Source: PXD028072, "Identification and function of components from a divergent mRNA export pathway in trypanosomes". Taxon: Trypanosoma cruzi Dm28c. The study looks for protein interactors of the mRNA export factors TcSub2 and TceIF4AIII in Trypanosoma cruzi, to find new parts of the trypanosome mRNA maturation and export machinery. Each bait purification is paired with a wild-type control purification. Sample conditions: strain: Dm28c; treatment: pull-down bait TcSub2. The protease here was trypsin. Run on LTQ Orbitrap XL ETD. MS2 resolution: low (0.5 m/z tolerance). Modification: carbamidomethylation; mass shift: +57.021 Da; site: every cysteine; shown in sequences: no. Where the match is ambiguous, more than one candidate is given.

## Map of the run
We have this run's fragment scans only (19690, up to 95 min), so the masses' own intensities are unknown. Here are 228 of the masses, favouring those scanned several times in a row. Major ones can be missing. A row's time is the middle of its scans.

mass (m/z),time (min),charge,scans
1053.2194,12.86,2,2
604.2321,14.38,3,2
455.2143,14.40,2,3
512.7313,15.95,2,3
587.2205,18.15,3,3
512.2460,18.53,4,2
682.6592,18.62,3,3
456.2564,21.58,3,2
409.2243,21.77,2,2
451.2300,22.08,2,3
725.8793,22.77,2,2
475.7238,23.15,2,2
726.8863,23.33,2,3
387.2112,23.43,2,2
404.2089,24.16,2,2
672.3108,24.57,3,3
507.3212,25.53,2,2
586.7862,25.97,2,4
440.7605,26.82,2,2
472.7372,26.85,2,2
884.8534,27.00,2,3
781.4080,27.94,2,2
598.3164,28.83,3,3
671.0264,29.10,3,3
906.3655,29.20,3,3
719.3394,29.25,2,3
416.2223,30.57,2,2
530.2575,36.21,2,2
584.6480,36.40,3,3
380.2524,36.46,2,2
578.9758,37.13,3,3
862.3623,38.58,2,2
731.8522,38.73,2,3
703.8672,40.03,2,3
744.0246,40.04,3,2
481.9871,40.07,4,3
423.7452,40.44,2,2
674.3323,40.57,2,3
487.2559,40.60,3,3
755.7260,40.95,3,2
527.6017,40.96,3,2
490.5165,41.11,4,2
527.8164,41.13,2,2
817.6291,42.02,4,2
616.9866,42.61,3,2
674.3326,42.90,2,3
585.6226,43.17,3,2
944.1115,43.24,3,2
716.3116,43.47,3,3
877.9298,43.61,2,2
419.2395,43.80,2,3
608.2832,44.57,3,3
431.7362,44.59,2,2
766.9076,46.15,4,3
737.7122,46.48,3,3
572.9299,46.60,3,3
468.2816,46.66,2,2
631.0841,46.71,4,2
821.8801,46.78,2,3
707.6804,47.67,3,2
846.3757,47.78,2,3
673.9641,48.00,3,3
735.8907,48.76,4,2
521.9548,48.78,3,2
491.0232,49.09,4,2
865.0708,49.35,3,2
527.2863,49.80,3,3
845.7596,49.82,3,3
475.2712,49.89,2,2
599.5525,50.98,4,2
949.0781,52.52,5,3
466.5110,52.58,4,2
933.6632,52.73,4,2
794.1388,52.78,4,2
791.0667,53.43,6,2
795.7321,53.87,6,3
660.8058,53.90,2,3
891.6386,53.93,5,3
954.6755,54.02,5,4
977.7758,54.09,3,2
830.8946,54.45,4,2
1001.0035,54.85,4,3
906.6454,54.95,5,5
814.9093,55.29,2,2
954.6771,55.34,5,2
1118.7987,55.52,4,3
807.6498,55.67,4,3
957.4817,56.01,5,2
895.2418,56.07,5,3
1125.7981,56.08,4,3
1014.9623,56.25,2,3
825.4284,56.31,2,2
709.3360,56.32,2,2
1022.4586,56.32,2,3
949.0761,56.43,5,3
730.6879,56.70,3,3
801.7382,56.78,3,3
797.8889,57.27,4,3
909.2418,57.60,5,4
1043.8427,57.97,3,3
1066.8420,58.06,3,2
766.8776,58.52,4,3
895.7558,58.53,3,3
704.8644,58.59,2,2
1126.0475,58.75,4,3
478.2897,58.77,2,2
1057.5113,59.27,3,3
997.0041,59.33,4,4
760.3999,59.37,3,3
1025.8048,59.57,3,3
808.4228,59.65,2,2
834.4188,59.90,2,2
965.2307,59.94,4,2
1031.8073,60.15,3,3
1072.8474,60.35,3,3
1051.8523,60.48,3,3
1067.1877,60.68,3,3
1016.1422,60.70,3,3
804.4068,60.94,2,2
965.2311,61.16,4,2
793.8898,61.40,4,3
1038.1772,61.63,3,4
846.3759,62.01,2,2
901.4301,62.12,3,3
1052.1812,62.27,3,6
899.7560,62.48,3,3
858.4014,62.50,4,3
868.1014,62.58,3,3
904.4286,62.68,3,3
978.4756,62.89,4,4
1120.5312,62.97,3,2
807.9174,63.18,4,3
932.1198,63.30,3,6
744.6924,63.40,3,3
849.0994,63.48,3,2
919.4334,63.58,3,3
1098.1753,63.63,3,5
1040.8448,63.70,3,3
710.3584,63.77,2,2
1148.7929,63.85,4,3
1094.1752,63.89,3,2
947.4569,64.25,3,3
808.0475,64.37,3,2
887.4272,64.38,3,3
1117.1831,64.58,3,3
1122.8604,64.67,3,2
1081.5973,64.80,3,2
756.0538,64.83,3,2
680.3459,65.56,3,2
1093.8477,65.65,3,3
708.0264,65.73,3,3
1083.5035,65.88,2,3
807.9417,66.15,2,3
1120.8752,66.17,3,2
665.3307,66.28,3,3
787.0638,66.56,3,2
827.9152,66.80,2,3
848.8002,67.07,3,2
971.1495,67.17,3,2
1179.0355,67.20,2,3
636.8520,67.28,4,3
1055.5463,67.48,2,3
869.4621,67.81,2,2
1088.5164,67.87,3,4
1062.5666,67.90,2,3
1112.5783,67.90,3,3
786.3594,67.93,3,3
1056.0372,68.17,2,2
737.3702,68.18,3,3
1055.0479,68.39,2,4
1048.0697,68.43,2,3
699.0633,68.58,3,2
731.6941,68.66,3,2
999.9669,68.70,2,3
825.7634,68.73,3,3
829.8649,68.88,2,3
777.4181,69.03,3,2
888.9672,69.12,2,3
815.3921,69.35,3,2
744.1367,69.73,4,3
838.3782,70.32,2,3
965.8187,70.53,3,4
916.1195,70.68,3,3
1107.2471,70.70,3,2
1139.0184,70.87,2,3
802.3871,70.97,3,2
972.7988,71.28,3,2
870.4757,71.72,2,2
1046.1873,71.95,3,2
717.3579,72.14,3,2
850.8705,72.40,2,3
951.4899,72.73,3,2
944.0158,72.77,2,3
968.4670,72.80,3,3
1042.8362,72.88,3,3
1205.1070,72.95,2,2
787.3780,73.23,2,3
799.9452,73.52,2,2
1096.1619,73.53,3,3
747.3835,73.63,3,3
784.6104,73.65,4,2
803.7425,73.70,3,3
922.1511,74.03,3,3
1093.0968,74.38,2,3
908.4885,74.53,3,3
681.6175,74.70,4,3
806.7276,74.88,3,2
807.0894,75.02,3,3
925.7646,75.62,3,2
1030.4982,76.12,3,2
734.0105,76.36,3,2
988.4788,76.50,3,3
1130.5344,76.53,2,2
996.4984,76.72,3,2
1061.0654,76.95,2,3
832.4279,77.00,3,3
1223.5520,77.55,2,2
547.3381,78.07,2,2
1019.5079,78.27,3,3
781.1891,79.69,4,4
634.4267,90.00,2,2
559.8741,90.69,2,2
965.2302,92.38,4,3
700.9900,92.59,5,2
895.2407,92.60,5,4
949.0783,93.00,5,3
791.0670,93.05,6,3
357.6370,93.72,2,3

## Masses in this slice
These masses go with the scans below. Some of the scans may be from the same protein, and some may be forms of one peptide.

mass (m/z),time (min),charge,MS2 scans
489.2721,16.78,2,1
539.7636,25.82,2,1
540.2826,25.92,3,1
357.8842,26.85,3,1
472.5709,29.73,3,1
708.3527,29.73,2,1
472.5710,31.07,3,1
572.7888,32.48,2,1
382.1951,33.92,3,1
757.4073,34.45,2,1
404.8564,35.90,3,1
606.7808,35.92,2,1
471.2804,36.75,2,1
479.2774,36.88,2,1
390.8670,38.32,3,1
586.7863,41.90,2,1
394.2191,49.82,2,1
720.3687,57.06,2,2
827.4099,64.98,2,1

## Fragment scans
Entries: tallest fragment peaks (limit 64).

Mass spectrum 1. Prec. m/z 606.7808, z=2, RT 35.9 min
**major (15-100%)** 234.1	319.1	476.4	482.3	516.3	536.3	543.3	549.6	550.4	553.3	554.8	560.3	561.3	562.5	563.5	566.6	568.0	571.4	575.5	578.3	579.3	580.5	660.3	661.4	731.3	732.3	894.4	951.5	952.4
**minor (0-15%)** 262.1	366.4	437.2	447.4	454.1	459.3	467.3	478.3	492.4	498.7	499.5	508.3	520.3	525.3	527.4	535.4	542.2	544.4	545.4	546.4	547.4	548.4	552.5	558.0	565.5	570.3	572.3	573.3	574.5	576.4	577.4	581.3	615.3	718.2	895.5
Leading candidate: NFGYAGSGFHR
Chance of being right: 99%
From: Peptidyl-prolyl cis-trans isomerase (CYP A, Q9U664)
Marked peaks: y3 = 459.3; y4 = 516.3; y6 = 660.3; y7 = 731.3; y7(2+) = 366.4; y8 = 894.4; y9 = 951.5; y9(2+) = 476.4; b2 = 262.1; b3 = 319.1; b4 = 482.3; b5 = 553.3; a2 = 234.1; y6 M+1 = 661.4; y7 M+1 = 732.3; y8 M+1 = 895.5; y9 M+1 = 952.4

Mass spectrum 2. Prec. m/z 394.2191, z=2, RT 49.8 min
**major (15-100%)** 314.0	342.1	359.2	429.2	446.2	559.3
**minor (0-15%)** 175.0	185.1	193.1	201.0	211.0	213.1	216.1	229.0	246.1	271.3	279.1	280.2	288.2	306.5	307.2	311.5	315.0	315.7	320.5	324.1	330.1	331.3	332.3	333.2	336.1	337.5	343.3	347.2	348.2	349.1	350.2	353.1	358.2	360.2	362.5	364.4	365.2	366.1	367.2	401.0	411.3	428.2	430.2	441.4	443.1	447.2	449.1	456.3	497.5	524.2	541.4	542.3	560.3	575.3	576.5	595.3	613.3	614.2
Leading candidate: (fo)-EALSLAR
Chance of being right: 90%
From: Uncharacterized protein (C4B63_20g45, A0A2V2VKB0)
Marked peaks: y1 = 175.0; y2 = 246.1; y3 = 359.2; y4 = 446.2; y5 = 559.3; b2 = 229.0; b3 = 342.1; b4 = 429.2; y4-H2O = 428.2; y5-H2O = 541.4; b2-H2O = 211.0; b4-H2O = 411.3; b5-H2O = 524.2; a3 = 314.0; y3 M+1 = 360.2; b4 M+1 = 430.2; y4 M+1 = 447.2; y5 M+1 = 560.3

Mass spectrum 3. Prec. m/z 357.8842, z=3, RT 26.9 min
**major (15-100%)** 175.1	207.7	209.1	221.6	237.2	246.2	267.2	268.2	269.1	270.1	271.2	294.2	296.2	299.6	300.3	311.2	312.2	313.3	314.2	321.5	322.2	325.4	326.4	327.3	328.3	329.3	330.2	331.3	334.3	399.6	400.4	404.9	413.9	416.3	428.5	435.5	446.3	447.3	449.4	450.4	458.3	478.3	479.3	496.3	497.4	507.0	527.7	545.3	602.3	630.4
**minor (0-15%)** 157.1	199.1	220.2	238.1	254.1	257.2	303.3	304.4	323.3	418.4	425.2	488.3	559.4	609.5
Relative to scan 2, the neutral mass is about 284.21 Da heavier. The peaks in common include that scan's y1, y2, y4 and y5.
Leading candidate: RREALSLAR
Chance of being right: 99%
From: Uncharacterized protein (C4B63_20g45, A0A2V2VKB0)
Marked peaks: y1 = 175.1; y2 = 246.2; y4 = 446.3; y5 = 559.4; y6 = 630.4; y8(2+) = 458.3; b4(2+) = 257.2; b7(2+) = 413.9; b8(2+) = 449.4; y1-H2O or b2(2+) = 157.1; y4 M+1 = 447.3

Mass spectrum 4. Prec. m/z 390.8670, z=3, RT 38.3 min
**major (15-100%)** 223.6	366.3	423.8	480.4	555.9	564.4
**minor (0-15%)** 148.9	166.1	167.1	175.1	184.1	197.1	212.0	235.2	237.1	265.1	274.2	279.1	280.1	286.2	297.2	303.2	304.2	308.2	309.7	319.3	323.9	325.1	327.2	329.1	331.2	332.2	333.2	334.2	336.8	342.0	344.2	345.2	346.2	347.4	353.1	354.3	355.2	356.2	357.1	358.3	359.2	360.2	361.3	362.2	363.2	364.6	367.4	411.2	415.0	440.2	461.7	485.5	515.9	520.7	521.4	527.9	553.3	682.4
Leading candidate: (+26)-NALDLGDDRR
Chance of being right: 85%
From: Uncharacterized protein (C4B63_20g45, A0A2V2VKB0)
Marked peaks: y1 = 175.1; y2 = 331.2; y3(2+) = 223.6; y5(2+) = 309.7; y6(2+) = 366.3; y7(2+) = 423.8; y8(2+) = 480.4; y9(2+) = 515.9; b2 = 212.0; b4 = 440.2; b5 = 553.3; a2 = 184.1

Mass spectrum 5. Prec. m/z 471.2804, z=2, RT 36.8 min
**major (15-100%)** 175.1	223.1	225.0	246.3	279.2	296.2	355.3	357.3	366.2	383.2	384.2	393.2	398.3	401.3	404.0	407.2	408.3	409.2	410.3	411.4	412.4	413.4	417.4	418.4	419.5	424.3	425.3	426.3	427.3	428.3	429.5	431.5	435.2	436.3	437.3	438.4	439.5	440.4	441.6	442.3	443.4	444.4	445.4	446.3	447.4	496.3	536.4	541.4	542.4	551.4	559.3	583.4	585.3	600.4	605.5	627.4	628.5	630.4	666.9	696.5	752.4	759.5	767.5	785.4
Relative to scan 3, the neutral mass is about 130.08 Da lighter. Shared peaks include that scan's y1, y2, y4, y5 and y6.
Leading candidate: (+26)-REALSLAR
Chance of being right: 80%
From: Uncharacterized protein (C4B63_20g45, A0A2V2VKB0), if the peptide is right
Marked peaks: y1 = 175.1; y2 = 246.3; y4 = 446.3; y5 = 559.3; y6 = 630.4; y7 = 759.5; b3 = 383.2; b4 = 496.3; b5 = 583.4; b6 = 696.5; b7 = 767.5; y5-H2O = 541.4; b3-NH3 = 366.2; a3 = 355.3

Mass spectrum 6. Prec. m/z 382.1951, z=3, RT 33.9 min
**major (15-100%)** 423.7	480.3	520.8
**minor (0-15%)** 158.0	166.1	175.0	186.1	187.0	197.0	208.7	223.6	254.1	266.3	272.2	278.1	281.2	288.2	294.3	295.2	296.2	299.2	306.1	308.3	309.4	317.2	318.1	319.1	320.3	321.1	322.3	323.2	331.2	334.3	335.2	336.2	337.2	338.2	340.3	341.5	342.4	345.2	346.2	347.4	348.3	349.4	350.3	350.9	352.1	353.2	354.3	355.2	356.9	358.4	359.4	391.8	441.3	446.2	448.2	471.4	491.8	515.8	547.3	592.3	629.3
Compared with scan 4, the neutral mass is about 26.02 Da lighter. Recurring here: that scan's y1, y2, y3(2+), y5(2+), y7(2+), y8(2+) and y9(2+). Moved by the same mass: scan 4's b2 to 186.1.
Leading candidate: NALDLGDDRR
Chance of being right: 99%
From: Uncharacterized protein (C4B63_20g45, A0A2V2VKB0)
Marked peaks: y1 = 175.0; y2 = 331.2; y3 = 446.2; y3(2+) = 223.6; y5(2+) = 309.4; y7(2+) = 423.7; y8(2+) = 480.3; y9(2+) = 515.8; b2 = 186.1; b3 = 299.2

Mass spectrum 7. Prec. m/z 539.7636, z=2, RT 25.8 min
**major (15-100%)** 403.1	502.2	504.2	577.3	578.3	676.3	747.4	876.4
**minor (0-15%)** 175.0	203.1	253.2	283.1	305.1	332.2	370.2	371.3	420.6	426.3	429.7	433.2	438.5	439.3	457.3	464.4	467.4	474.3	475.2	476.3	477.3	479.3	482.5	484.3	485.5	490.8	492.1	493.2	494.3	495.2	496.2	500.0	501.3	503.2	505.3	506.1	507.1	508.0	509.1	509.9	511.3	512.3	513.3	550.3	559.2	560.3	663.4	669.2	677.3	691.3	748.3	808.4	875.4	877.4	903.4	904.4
Leading candidate: AMEAVGSQTGK
Chance of being right: 99%
From: Peptidyl-prolyl cis-trans isomerase (CYP A, Q9U664)
Marked peaks: y3 = 305.1; y4 = 433.2; y6 = 577.3; y7 = 676.3; y8 = 747.4; y9 = 876.4; y10(2+) = 504.2; b2 = 203.1; b3 = 332.2; b4 = 403.1; b5 = 502.2; b6 = 559.2; b9 = 875.4; a2 = 175.0; y6 M+1 = 578.3; y7 M+1 = 677.3; y8 M+1 = 748.3; y9 M+1 = 877.4

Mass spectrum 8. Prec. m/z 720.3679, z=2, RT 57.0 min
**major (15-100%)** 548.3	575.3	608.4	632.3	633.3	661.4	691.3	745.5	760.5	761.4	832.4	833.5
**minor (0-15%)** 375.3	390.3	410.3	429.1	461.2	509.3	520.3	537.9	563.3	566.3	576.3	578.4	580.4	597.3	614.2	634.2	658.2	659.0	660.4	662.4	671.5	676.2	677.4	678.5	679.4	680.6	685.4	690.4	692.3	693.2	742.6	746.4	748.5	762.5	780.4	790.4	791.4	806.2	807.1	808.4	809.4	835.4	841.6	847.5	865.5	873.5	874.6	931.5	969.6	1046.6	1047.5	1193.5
Leading candidate: VFFDVSIGGQSAGR
Chance of being right: 99%
From: Peptidyl-prolyl cis-trans isomerase (CYP A, Q9U664)
Marked peaks: y4 = 390.3; y6 = 575.3; y7 = 632.3; y8 = 745.5; y9 = 832.4; y10 = 931.5; y11 = 1046.6; y12(2+) = 597.3; b4 = 509.3; b5 = 608.4; b7 = 808.4; b8 = 865.5; b6-H2O = 677.4; b7-H2O = 790.4; b8-H2O = 847.5; a5 = 580.4; y6 M+1 = 576.3; y7 M+1 = 633.3; b6-H2O M+1 = 678.5; y8 M+1 = 746.4; y9 M+1 = 833.5; y11 M+1 = 1047.5

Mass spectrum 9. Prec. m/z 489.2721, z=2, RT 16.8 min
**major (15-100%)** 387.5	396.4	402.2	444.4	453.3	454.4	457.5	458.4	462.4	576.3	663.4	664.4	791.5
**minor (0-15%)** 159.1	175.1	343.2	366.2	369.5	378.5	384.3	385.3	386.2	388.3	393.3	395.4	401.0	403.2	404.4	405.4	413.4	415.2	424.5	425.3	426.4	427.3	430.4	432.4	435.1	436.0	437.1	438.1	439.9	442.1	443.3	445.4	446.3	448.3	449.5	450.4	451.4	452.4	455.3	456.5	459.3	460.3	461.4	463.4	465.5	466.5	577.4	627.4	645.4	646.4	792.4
Leading candidate: SVKSTATQR
Chance of being right: 95%
From: Uncharacterized protein (C4B63_20g45, A0A2V2VKB0)
Marked peaks: y1 = 175.1; y5 = 576.3; y6 = 663.4; y7 = 791.5; y7(2+) = 396.4; b4 = 402.2; b4-H2O = 384.3; a2 = 159.1; y5 M+1 = 577.4; y6 M+1 = 664.4; y7 M+1 = 792.4

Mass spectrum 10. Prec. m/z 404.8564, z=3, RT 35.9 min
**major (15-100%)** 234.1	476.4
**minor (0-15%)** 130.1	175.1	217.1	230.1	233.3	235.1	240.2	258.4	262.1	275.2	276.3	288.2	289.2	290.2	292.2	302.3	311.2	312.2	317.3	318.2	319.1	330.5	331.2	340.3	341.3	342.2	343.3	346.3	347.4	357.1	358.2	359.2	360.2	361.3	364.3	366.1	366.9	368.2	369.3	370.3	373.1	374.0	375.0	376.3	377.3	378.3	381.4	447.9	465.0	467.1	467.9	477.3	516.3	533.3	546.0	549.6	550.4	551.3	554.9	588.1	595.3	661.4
Same neutral mass as scan 1, in a different charge state and at about the same time. Shared peaks include that scan's b2, b3, y4, y7(2+) and y9(2+).
Leading candidate: NFGYAGSGFHR
Chance of being right: 99%
From: Peptidyl-prolyl cis-trans isomerase (CYP A, Q9U664)
Marked peaks: y1 = 175.1; y2 = 312.2; y4 = 516.3; y6(2+) = 330.5; y7(2+) = 366.1; y8(2+) = 447.9; y9(2+) = 476.4; y10(2+) = 549.6; b2 = 262.1; b3 = 319.1; a2 = 234.1

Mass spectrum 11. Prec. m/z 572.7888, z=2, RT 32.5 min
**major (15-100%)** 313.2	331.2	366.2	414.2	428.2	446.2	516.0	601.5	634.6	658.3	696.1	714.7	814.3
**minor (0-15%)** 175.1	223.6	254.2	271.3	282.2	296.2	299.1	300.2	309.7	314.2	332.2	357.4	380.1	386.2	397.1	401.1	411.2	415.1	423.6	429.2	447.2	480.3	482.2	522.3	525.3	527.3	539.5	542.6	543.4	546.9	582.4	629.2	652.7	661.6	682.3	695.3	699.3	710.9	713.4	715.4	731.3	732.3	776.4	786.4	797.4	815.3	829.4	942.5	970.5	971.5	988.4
Same neutral mass as scan 6, in a different charge state. Recurring here: scan 6's b3, y1, y2, y3, y5(2+), y7(2+), y8(2+) and y9(2+).
Leading candidate: NALDLGDDRR
Chance of being right: 99%
From: Uncharacterized protein (C4B63_20g45, A0A2V2VKB0)
Marked peaks: y1 = 175.1; y2 = 331.2; y3 = 446.2; y5(2+) = 309.7; y6 = 731.3; y6(2+) = 366.2; y7(2+) = 423.6; y8(2+) = 480.3; y9(2+) = 516.0; b3 = 299.1; b4 = 414.2; b5 = 527.3; b7 = 699.3; b8 = 814.3; b9 = 970.5; y2-H2O = 313.2; y3-H2O = 428.2; y6-H2O = 713.4; y7-NH3 = 829.4; b3-NH3 = 282.2; b4-NH3 = 397.1; b7-NH3 = 682.3; b8-NH3 = 797.4; a3 = 271.3; a4 = 386.2; a8 = 786.4; b4 M+1 = 415.1; y3 M+1 = 447.2; y6 M+1 = 732.3; b8 M+1 = 815.3

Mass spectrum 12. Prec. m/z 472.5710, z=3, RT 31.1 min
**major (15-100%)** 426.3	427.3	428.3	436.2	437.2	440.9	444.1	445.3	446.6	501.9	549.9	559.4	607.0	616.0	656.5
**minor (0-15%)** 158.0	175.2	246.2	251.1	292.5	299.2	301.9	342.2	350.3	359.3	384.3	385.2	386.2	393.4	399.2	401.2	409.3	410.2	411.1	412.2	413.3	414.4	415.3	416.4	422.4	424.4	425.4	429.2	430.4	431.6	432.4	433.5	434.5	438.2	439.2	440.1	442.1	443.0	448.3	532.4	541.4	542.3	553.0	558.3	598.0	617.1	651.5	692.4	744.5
Relative to scan 6, the neutral mass is about 271.13 Da heavier. The peaks in common include scan 6's b3 and y1. Moved by the same mass, divided by the ion's charge: scan 6's y5(2+) to 445.3 (y7(2+) here), y7(2+) to 559.4 (y9(2+) here), y8(2+) to 616.0 (y10(2+) here), y9(2+) to 651.5 (y11(2+) here).
Leading candidate: NALDLGDDRRDR
Chance of being right: 99%
From: Uncharacterized protein (C4B63_20g45, A0A2V2VKB0)
Marked peaks: y1 = 175.2; y4(2+) = 301.9; y7(2+) = 445.3; y8(2+) = 501.9; y9(2+) = 559.4; y10(2+) = 616.0; y11(2+) = 651.5; b3 = 299.2; b4 = 414.4; b7(2+) = 350.3

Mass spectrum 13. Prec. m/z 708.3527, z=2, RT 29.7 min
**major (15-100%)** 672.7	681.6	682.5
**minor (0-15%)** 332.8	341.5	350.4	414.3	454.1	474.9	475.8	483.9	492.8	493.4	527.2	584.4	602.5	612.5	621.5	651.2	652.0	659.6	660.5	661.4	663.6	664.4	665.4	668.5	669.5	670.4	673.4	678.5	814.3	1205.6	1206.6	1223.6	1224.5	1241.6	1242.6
Leading candidate: NALDLGDDRRDR
Chance of being right: 98%
From: Uncharacterized protein (C4B63_20g45, A0A2V2VKB0)
Marked peaks: b5 = 527.2; b11 = 1241.6; y8-H2O(2+) = 492.8; b11-H2O = 1223.6; b11 M+1 = 1242.6

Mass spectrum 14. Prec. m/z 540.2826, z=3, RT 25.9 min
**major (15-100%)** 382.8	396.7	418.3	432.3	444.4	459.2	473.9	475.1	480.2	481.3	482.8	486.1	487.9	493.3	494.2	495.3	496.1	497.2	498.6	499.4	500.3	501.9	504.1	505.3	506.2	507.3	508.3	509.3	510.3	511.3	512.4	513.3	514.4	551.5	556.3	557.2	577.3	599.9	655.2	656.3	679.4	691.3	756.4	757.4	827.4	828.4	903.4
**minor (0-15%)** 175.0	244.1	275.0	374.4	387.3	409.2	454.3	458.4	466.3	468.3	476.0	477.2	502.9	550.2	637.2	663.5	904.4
Leading candidate: (ac)-SYKPHHATVPTNPK
Chance of being right: 99%
From: Peptidyl-prolyl cis-trans isomerase (CYP A, Q9U664)
Marked peaks: y2 = 244.1; y4 = 459.2; y5 = 556.3; y7 = 756.4; y8 = 827.4; y10(2+) = 551.5; y11(2+) = 599.9; b6(2+) = 396.7; b7(2+) = 432.3; b12-H2O(2+) = 679.4; b8-H2O(2+) or y9-H2O(2+) = 473.9; b8(2+) or y9(2+) = 482.8; b5 or y6 = 655.2; y5 M+1 = 557.2; y7 M+1 = 757.4; y8 M+1 = 828.4

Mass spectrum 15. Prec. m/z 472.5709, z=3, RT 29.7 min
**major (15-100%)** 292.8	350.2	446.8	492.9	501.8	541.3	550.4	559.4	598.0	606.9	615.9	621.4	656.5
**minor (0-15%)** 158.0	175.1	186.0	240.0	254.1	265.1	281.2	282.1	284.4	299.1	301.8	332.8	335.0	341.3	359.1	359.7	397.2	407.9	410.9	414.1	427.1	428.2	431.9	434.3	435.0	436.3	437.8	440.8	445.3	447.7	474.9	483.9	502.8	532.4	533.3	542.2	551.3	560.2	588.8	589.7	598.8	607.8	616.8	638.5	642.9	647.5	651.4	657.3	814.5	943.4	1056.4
The same precursor as scan 12. Recurring here: scan 12's b7(2+), y1, y4(2+), y7(2+), y8(2+), y9(2+), y10(2+) and y11(2+).
Leading candidate: NALDLGDDRRDR
Chance of being right: 99%
From: Uncharacterized protein (C4B63_20g45, A0A2V2VKB0)
Marked peaks: y1 = 175.1; y4(2+) = 301.8; y7(2+) = 445.3; y8(2+) = 501.8; y8(3+) = 335.0; y9(2+) = 559.4; y10(2+) = 615.9; y11(2+) = 651.4; b2 = 186.0; b3 = 299.1; b4 = 414.1; b6(2+) = 292.8; b7(2+) = 350.2; b11(2+) = 621.4; y7-H2O(2+) = 436.3; y8-H2O(2+) = 492.9; y9-H2O(2+) = 550.4; y10-H2O(2+) = 606.9; b3-H2O = 281.2; b3-NH3 = 282.1; b4-NH3 = 397.2; b7-H2O(2+) = 341.3; a2 or y1-NH3 = 158.0

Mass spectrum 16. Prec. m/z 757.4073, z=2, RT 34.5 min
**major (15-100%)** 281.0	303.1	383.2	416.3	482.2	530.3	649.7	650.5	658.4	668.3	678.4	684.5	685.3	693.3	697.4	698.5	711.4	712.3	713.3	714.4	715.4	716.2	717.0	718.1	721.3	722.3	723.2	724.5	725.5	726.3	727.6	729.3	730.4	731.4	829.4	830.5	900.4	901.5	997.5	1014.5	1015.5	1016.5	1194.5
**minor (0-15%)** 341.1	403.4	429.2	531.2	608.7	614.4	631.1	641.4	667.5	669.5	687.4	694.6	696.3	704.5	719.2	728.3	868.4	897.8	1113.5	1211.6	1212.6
Leading candidate: VVTTVNANGQNIGAR
Chance of being right: 99%
From: Heat shock protein (TCDM_03754, V5B2T8)
Marked peaks: y3 = 303.1; y4 = 416.3; y5 = 530.3; y7 = 715.4; y8 = 829.4; y9 = 900.4; y10 = 1014.5; y11 = 1113.5; b6 = 614.4; b12 = 1211.6; y10-NH3 = 997.5; b4-H2O = 383.2; b5-H2O = 482.2; b7-NH3 = 668.3; y6 or y13(2+) = 658.4; y8 M+1 = 830.5; y10 M+1 = 1015.5

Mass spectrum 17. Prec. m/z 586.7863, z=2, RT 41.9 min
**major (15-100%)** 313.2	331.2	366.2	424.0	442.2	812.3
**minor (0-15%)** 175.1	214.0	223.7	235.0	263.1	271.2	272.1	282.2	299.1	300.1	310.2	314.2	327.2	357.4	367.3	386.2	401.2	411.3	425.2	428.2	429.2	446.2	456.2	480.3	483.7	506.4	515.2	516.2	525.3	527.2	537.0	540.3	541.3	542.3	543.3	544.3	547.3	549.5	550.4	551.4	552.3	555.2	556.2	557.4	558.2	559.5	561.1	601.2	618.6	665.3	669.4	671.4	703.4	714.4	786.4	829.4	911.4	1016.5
Against scan 6, the neutral mass is about 27.99 Da heavier. Recurring here: scan 6's y1, y2, y3, y8(2+) and y9(2+). Shifted by that mass: that scan's b2 to 214.0, b3 to 327.2.
Leading candidate: (fo)-NALDLGDDRR
Chance of being right: 90%
From: Uncharacterized protein (C4B63_20g45, A0A2V2VKB0)
Marked peaks: y1 = 175.1; y2 = 331.2; y3 = 446.2; y4 = 561.1; y6(2+) = 366.2; y8(2+) = 480.3; y9(2+) = 516.2; b2 = 214.0; b3 = 327.2; b4 = 442.2; b5 = 555.2; y2-H2O = 313.2; y3-H2O = 428.2; y4-NH3 = 544.3; y5-NH3 = 601.2; y6-NH3 = 714.4; y7-NH3 = 829.4; b3-NH3 = 310.2; a3 = 299.1; b4-H2O or y7(2+) = 424.0

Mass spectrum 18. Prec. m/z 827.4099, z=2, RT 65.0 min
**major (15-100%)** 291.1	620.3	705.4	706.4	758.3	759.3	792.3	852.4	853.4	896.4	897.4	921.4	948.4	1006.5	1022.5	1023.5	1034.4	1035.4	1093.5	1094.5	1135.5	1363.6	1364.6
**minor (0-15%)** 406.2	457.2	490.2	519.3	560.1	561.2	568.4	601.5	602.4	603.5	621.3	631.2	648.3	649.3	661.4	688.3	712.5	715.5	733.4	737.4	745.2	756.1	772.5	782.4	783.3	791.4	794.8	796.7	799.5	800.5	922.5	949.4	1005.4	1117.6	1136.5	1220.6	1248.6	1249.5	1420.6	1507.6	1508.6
Leading candidate: AEMDIAGLFGSASEVR via the M+1 peak
Chance of being right: 90%
From: Heat shock protein (TCDM_03754, V5B2T8)
Marked peaks: y4 = 490.2; y5 = 561.2; y6 = 648.3; y7 = 705.4; y8 = 852.4; y10 = 1022.5; y11 = 1093.5; y13(2+) = 661.4; y15(2+) = 791.4; b5 = 560.1; b9 = 948.4; b10 = 1005.4; y15-H2O(2+) = 782.4; b8-H2O = 783.3; a12 = 1135.5; y7 M+1 = 706.4; y8 M+1 = 853.4; y10 M+1 = 1023.5

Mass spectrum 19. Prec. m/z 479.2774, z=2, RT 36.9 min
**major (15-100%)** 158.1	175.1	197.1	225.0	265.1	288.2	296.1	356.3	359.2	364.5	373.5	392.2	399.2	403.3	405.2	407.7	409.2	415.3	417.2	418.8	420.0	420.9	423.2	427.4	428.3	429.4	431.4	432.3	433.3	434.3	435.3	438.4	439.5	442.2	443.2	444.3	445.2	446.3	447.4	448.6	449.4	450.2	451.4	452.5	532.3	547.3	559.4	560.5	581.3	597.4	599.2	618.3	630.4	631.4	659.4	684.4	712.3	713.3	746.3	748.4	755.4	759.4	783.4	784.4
Against scan 3, this peptide measures about 114.09 Da lighter. Shared peaks include scan 3's y1, y4, y5 and y6.
Leading candidate: (ac)-REALSLAR
Chance of being right: 90%
From: Uncharacterized protein (C4B63_20g45, A0A2V2VKB0)
Marked peaks: y1 = 175.1; y3 = 359.2; y4 = 446.3; y5 = 559.4; y6 = 630.4; y7 = 759.4; b3 = 399.2; b5 = 599.2; b6 = 712.3; b7 = 783.4; y1-NH3 = 158.1; b5-H2O = 581.3; a6 = 684.4; a7 = 755.4; y6 M+1 = 631.4; b6 M+1 = 713.3; b7 M+1 = 784.4

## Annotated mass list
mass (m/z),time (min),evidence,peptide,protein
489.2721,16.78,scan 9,SVKSTATQR,Uncharacterized protein (A0A2V2VKB0)
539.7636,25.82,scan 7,AMEAVGSQTGK,CYP A
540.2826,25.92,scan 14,(ac)-SYKPHHATVPTNPK,CYP A
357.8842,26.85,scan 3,RREALSLAR,Uncharacterized protein (A0A2V2VKB0)
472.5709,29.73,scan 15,NALDLGDDRRDR,Uncharacterized protein (A0A2V2VKB0)
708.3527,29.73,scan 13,NALDLGDDRRDR,Uncharacterized protein (A0A2V2VKB0)
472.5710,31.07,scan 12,NALDLGDDRRDR,Uncharacterized protein (A0A2V2VKB0)
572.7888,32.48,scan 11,NALDLGDDRR,Uncharacterized protein (A0A2V2VKB0)
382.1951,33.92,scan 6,NALDLGDDRR,Uncharacterized protein (A0A2V2VKB0)
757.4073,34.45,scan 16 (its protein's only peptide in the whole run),VVTTVNANGQNIGAR,Heat shock protein (V5B2T8) (rests on one peptide)
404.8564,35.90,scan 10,NFGYAGSGFHR,CYP A
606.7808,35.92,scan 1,NFGYAGSGFHR,CYP A
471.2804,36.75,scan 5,(+26)-REALSLAR (uncertain),"Uncharacterized protein (A0A2V2VKB0), if the peptide is right"
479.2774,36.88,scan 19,(ac)-REALSLAR,Uncharacterized protein (A0A2V2VKB0)
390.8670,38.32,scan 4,(+26)-NALDLGDDRR,Uncharacterized protein (A0A2V2VKB0)
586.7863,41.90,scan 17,(fo)-NALDLGDDRR,Uncharacterized protein (A0A2V2VKB0)
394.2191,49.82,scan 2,(fo)-EALSLAR,Uncharacterized protein (A0A2V2VKB0)
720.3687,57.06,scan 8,VFFDVSIGGQSAGR,CYP A
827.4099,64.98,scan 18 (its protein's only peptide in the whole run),AEMDIAGLFGSASEVR via the M+1 peak,Heat shock protein (V5B2T8) (rests on one peptide)

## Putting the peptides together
- Scans 1, 7, 8, 10 and 14: 4 peptides of Peptidyl-prolyl cis-trans isomerase (CYP A, Q9U664). These scans cover residues 2-29, 55-65 and 154-164 of its 177 residues.
- Scans 2, 3, 4, 6, 9, 11, 12, 13, 15, 17 and 19: 6 peptides of Uncharacterized protein (C4B63_20g45, A0A2V2VKB0). These scans cover residues 101-121 and 138-146 of its 152 residues. Scan 5 may belong here too.
- Scans 16 and 18: 2 peptides of Heat shock protein (TCDM_03754, V5B2T8). These scans cover residues 240-255 and 426-440 of its 490 residues.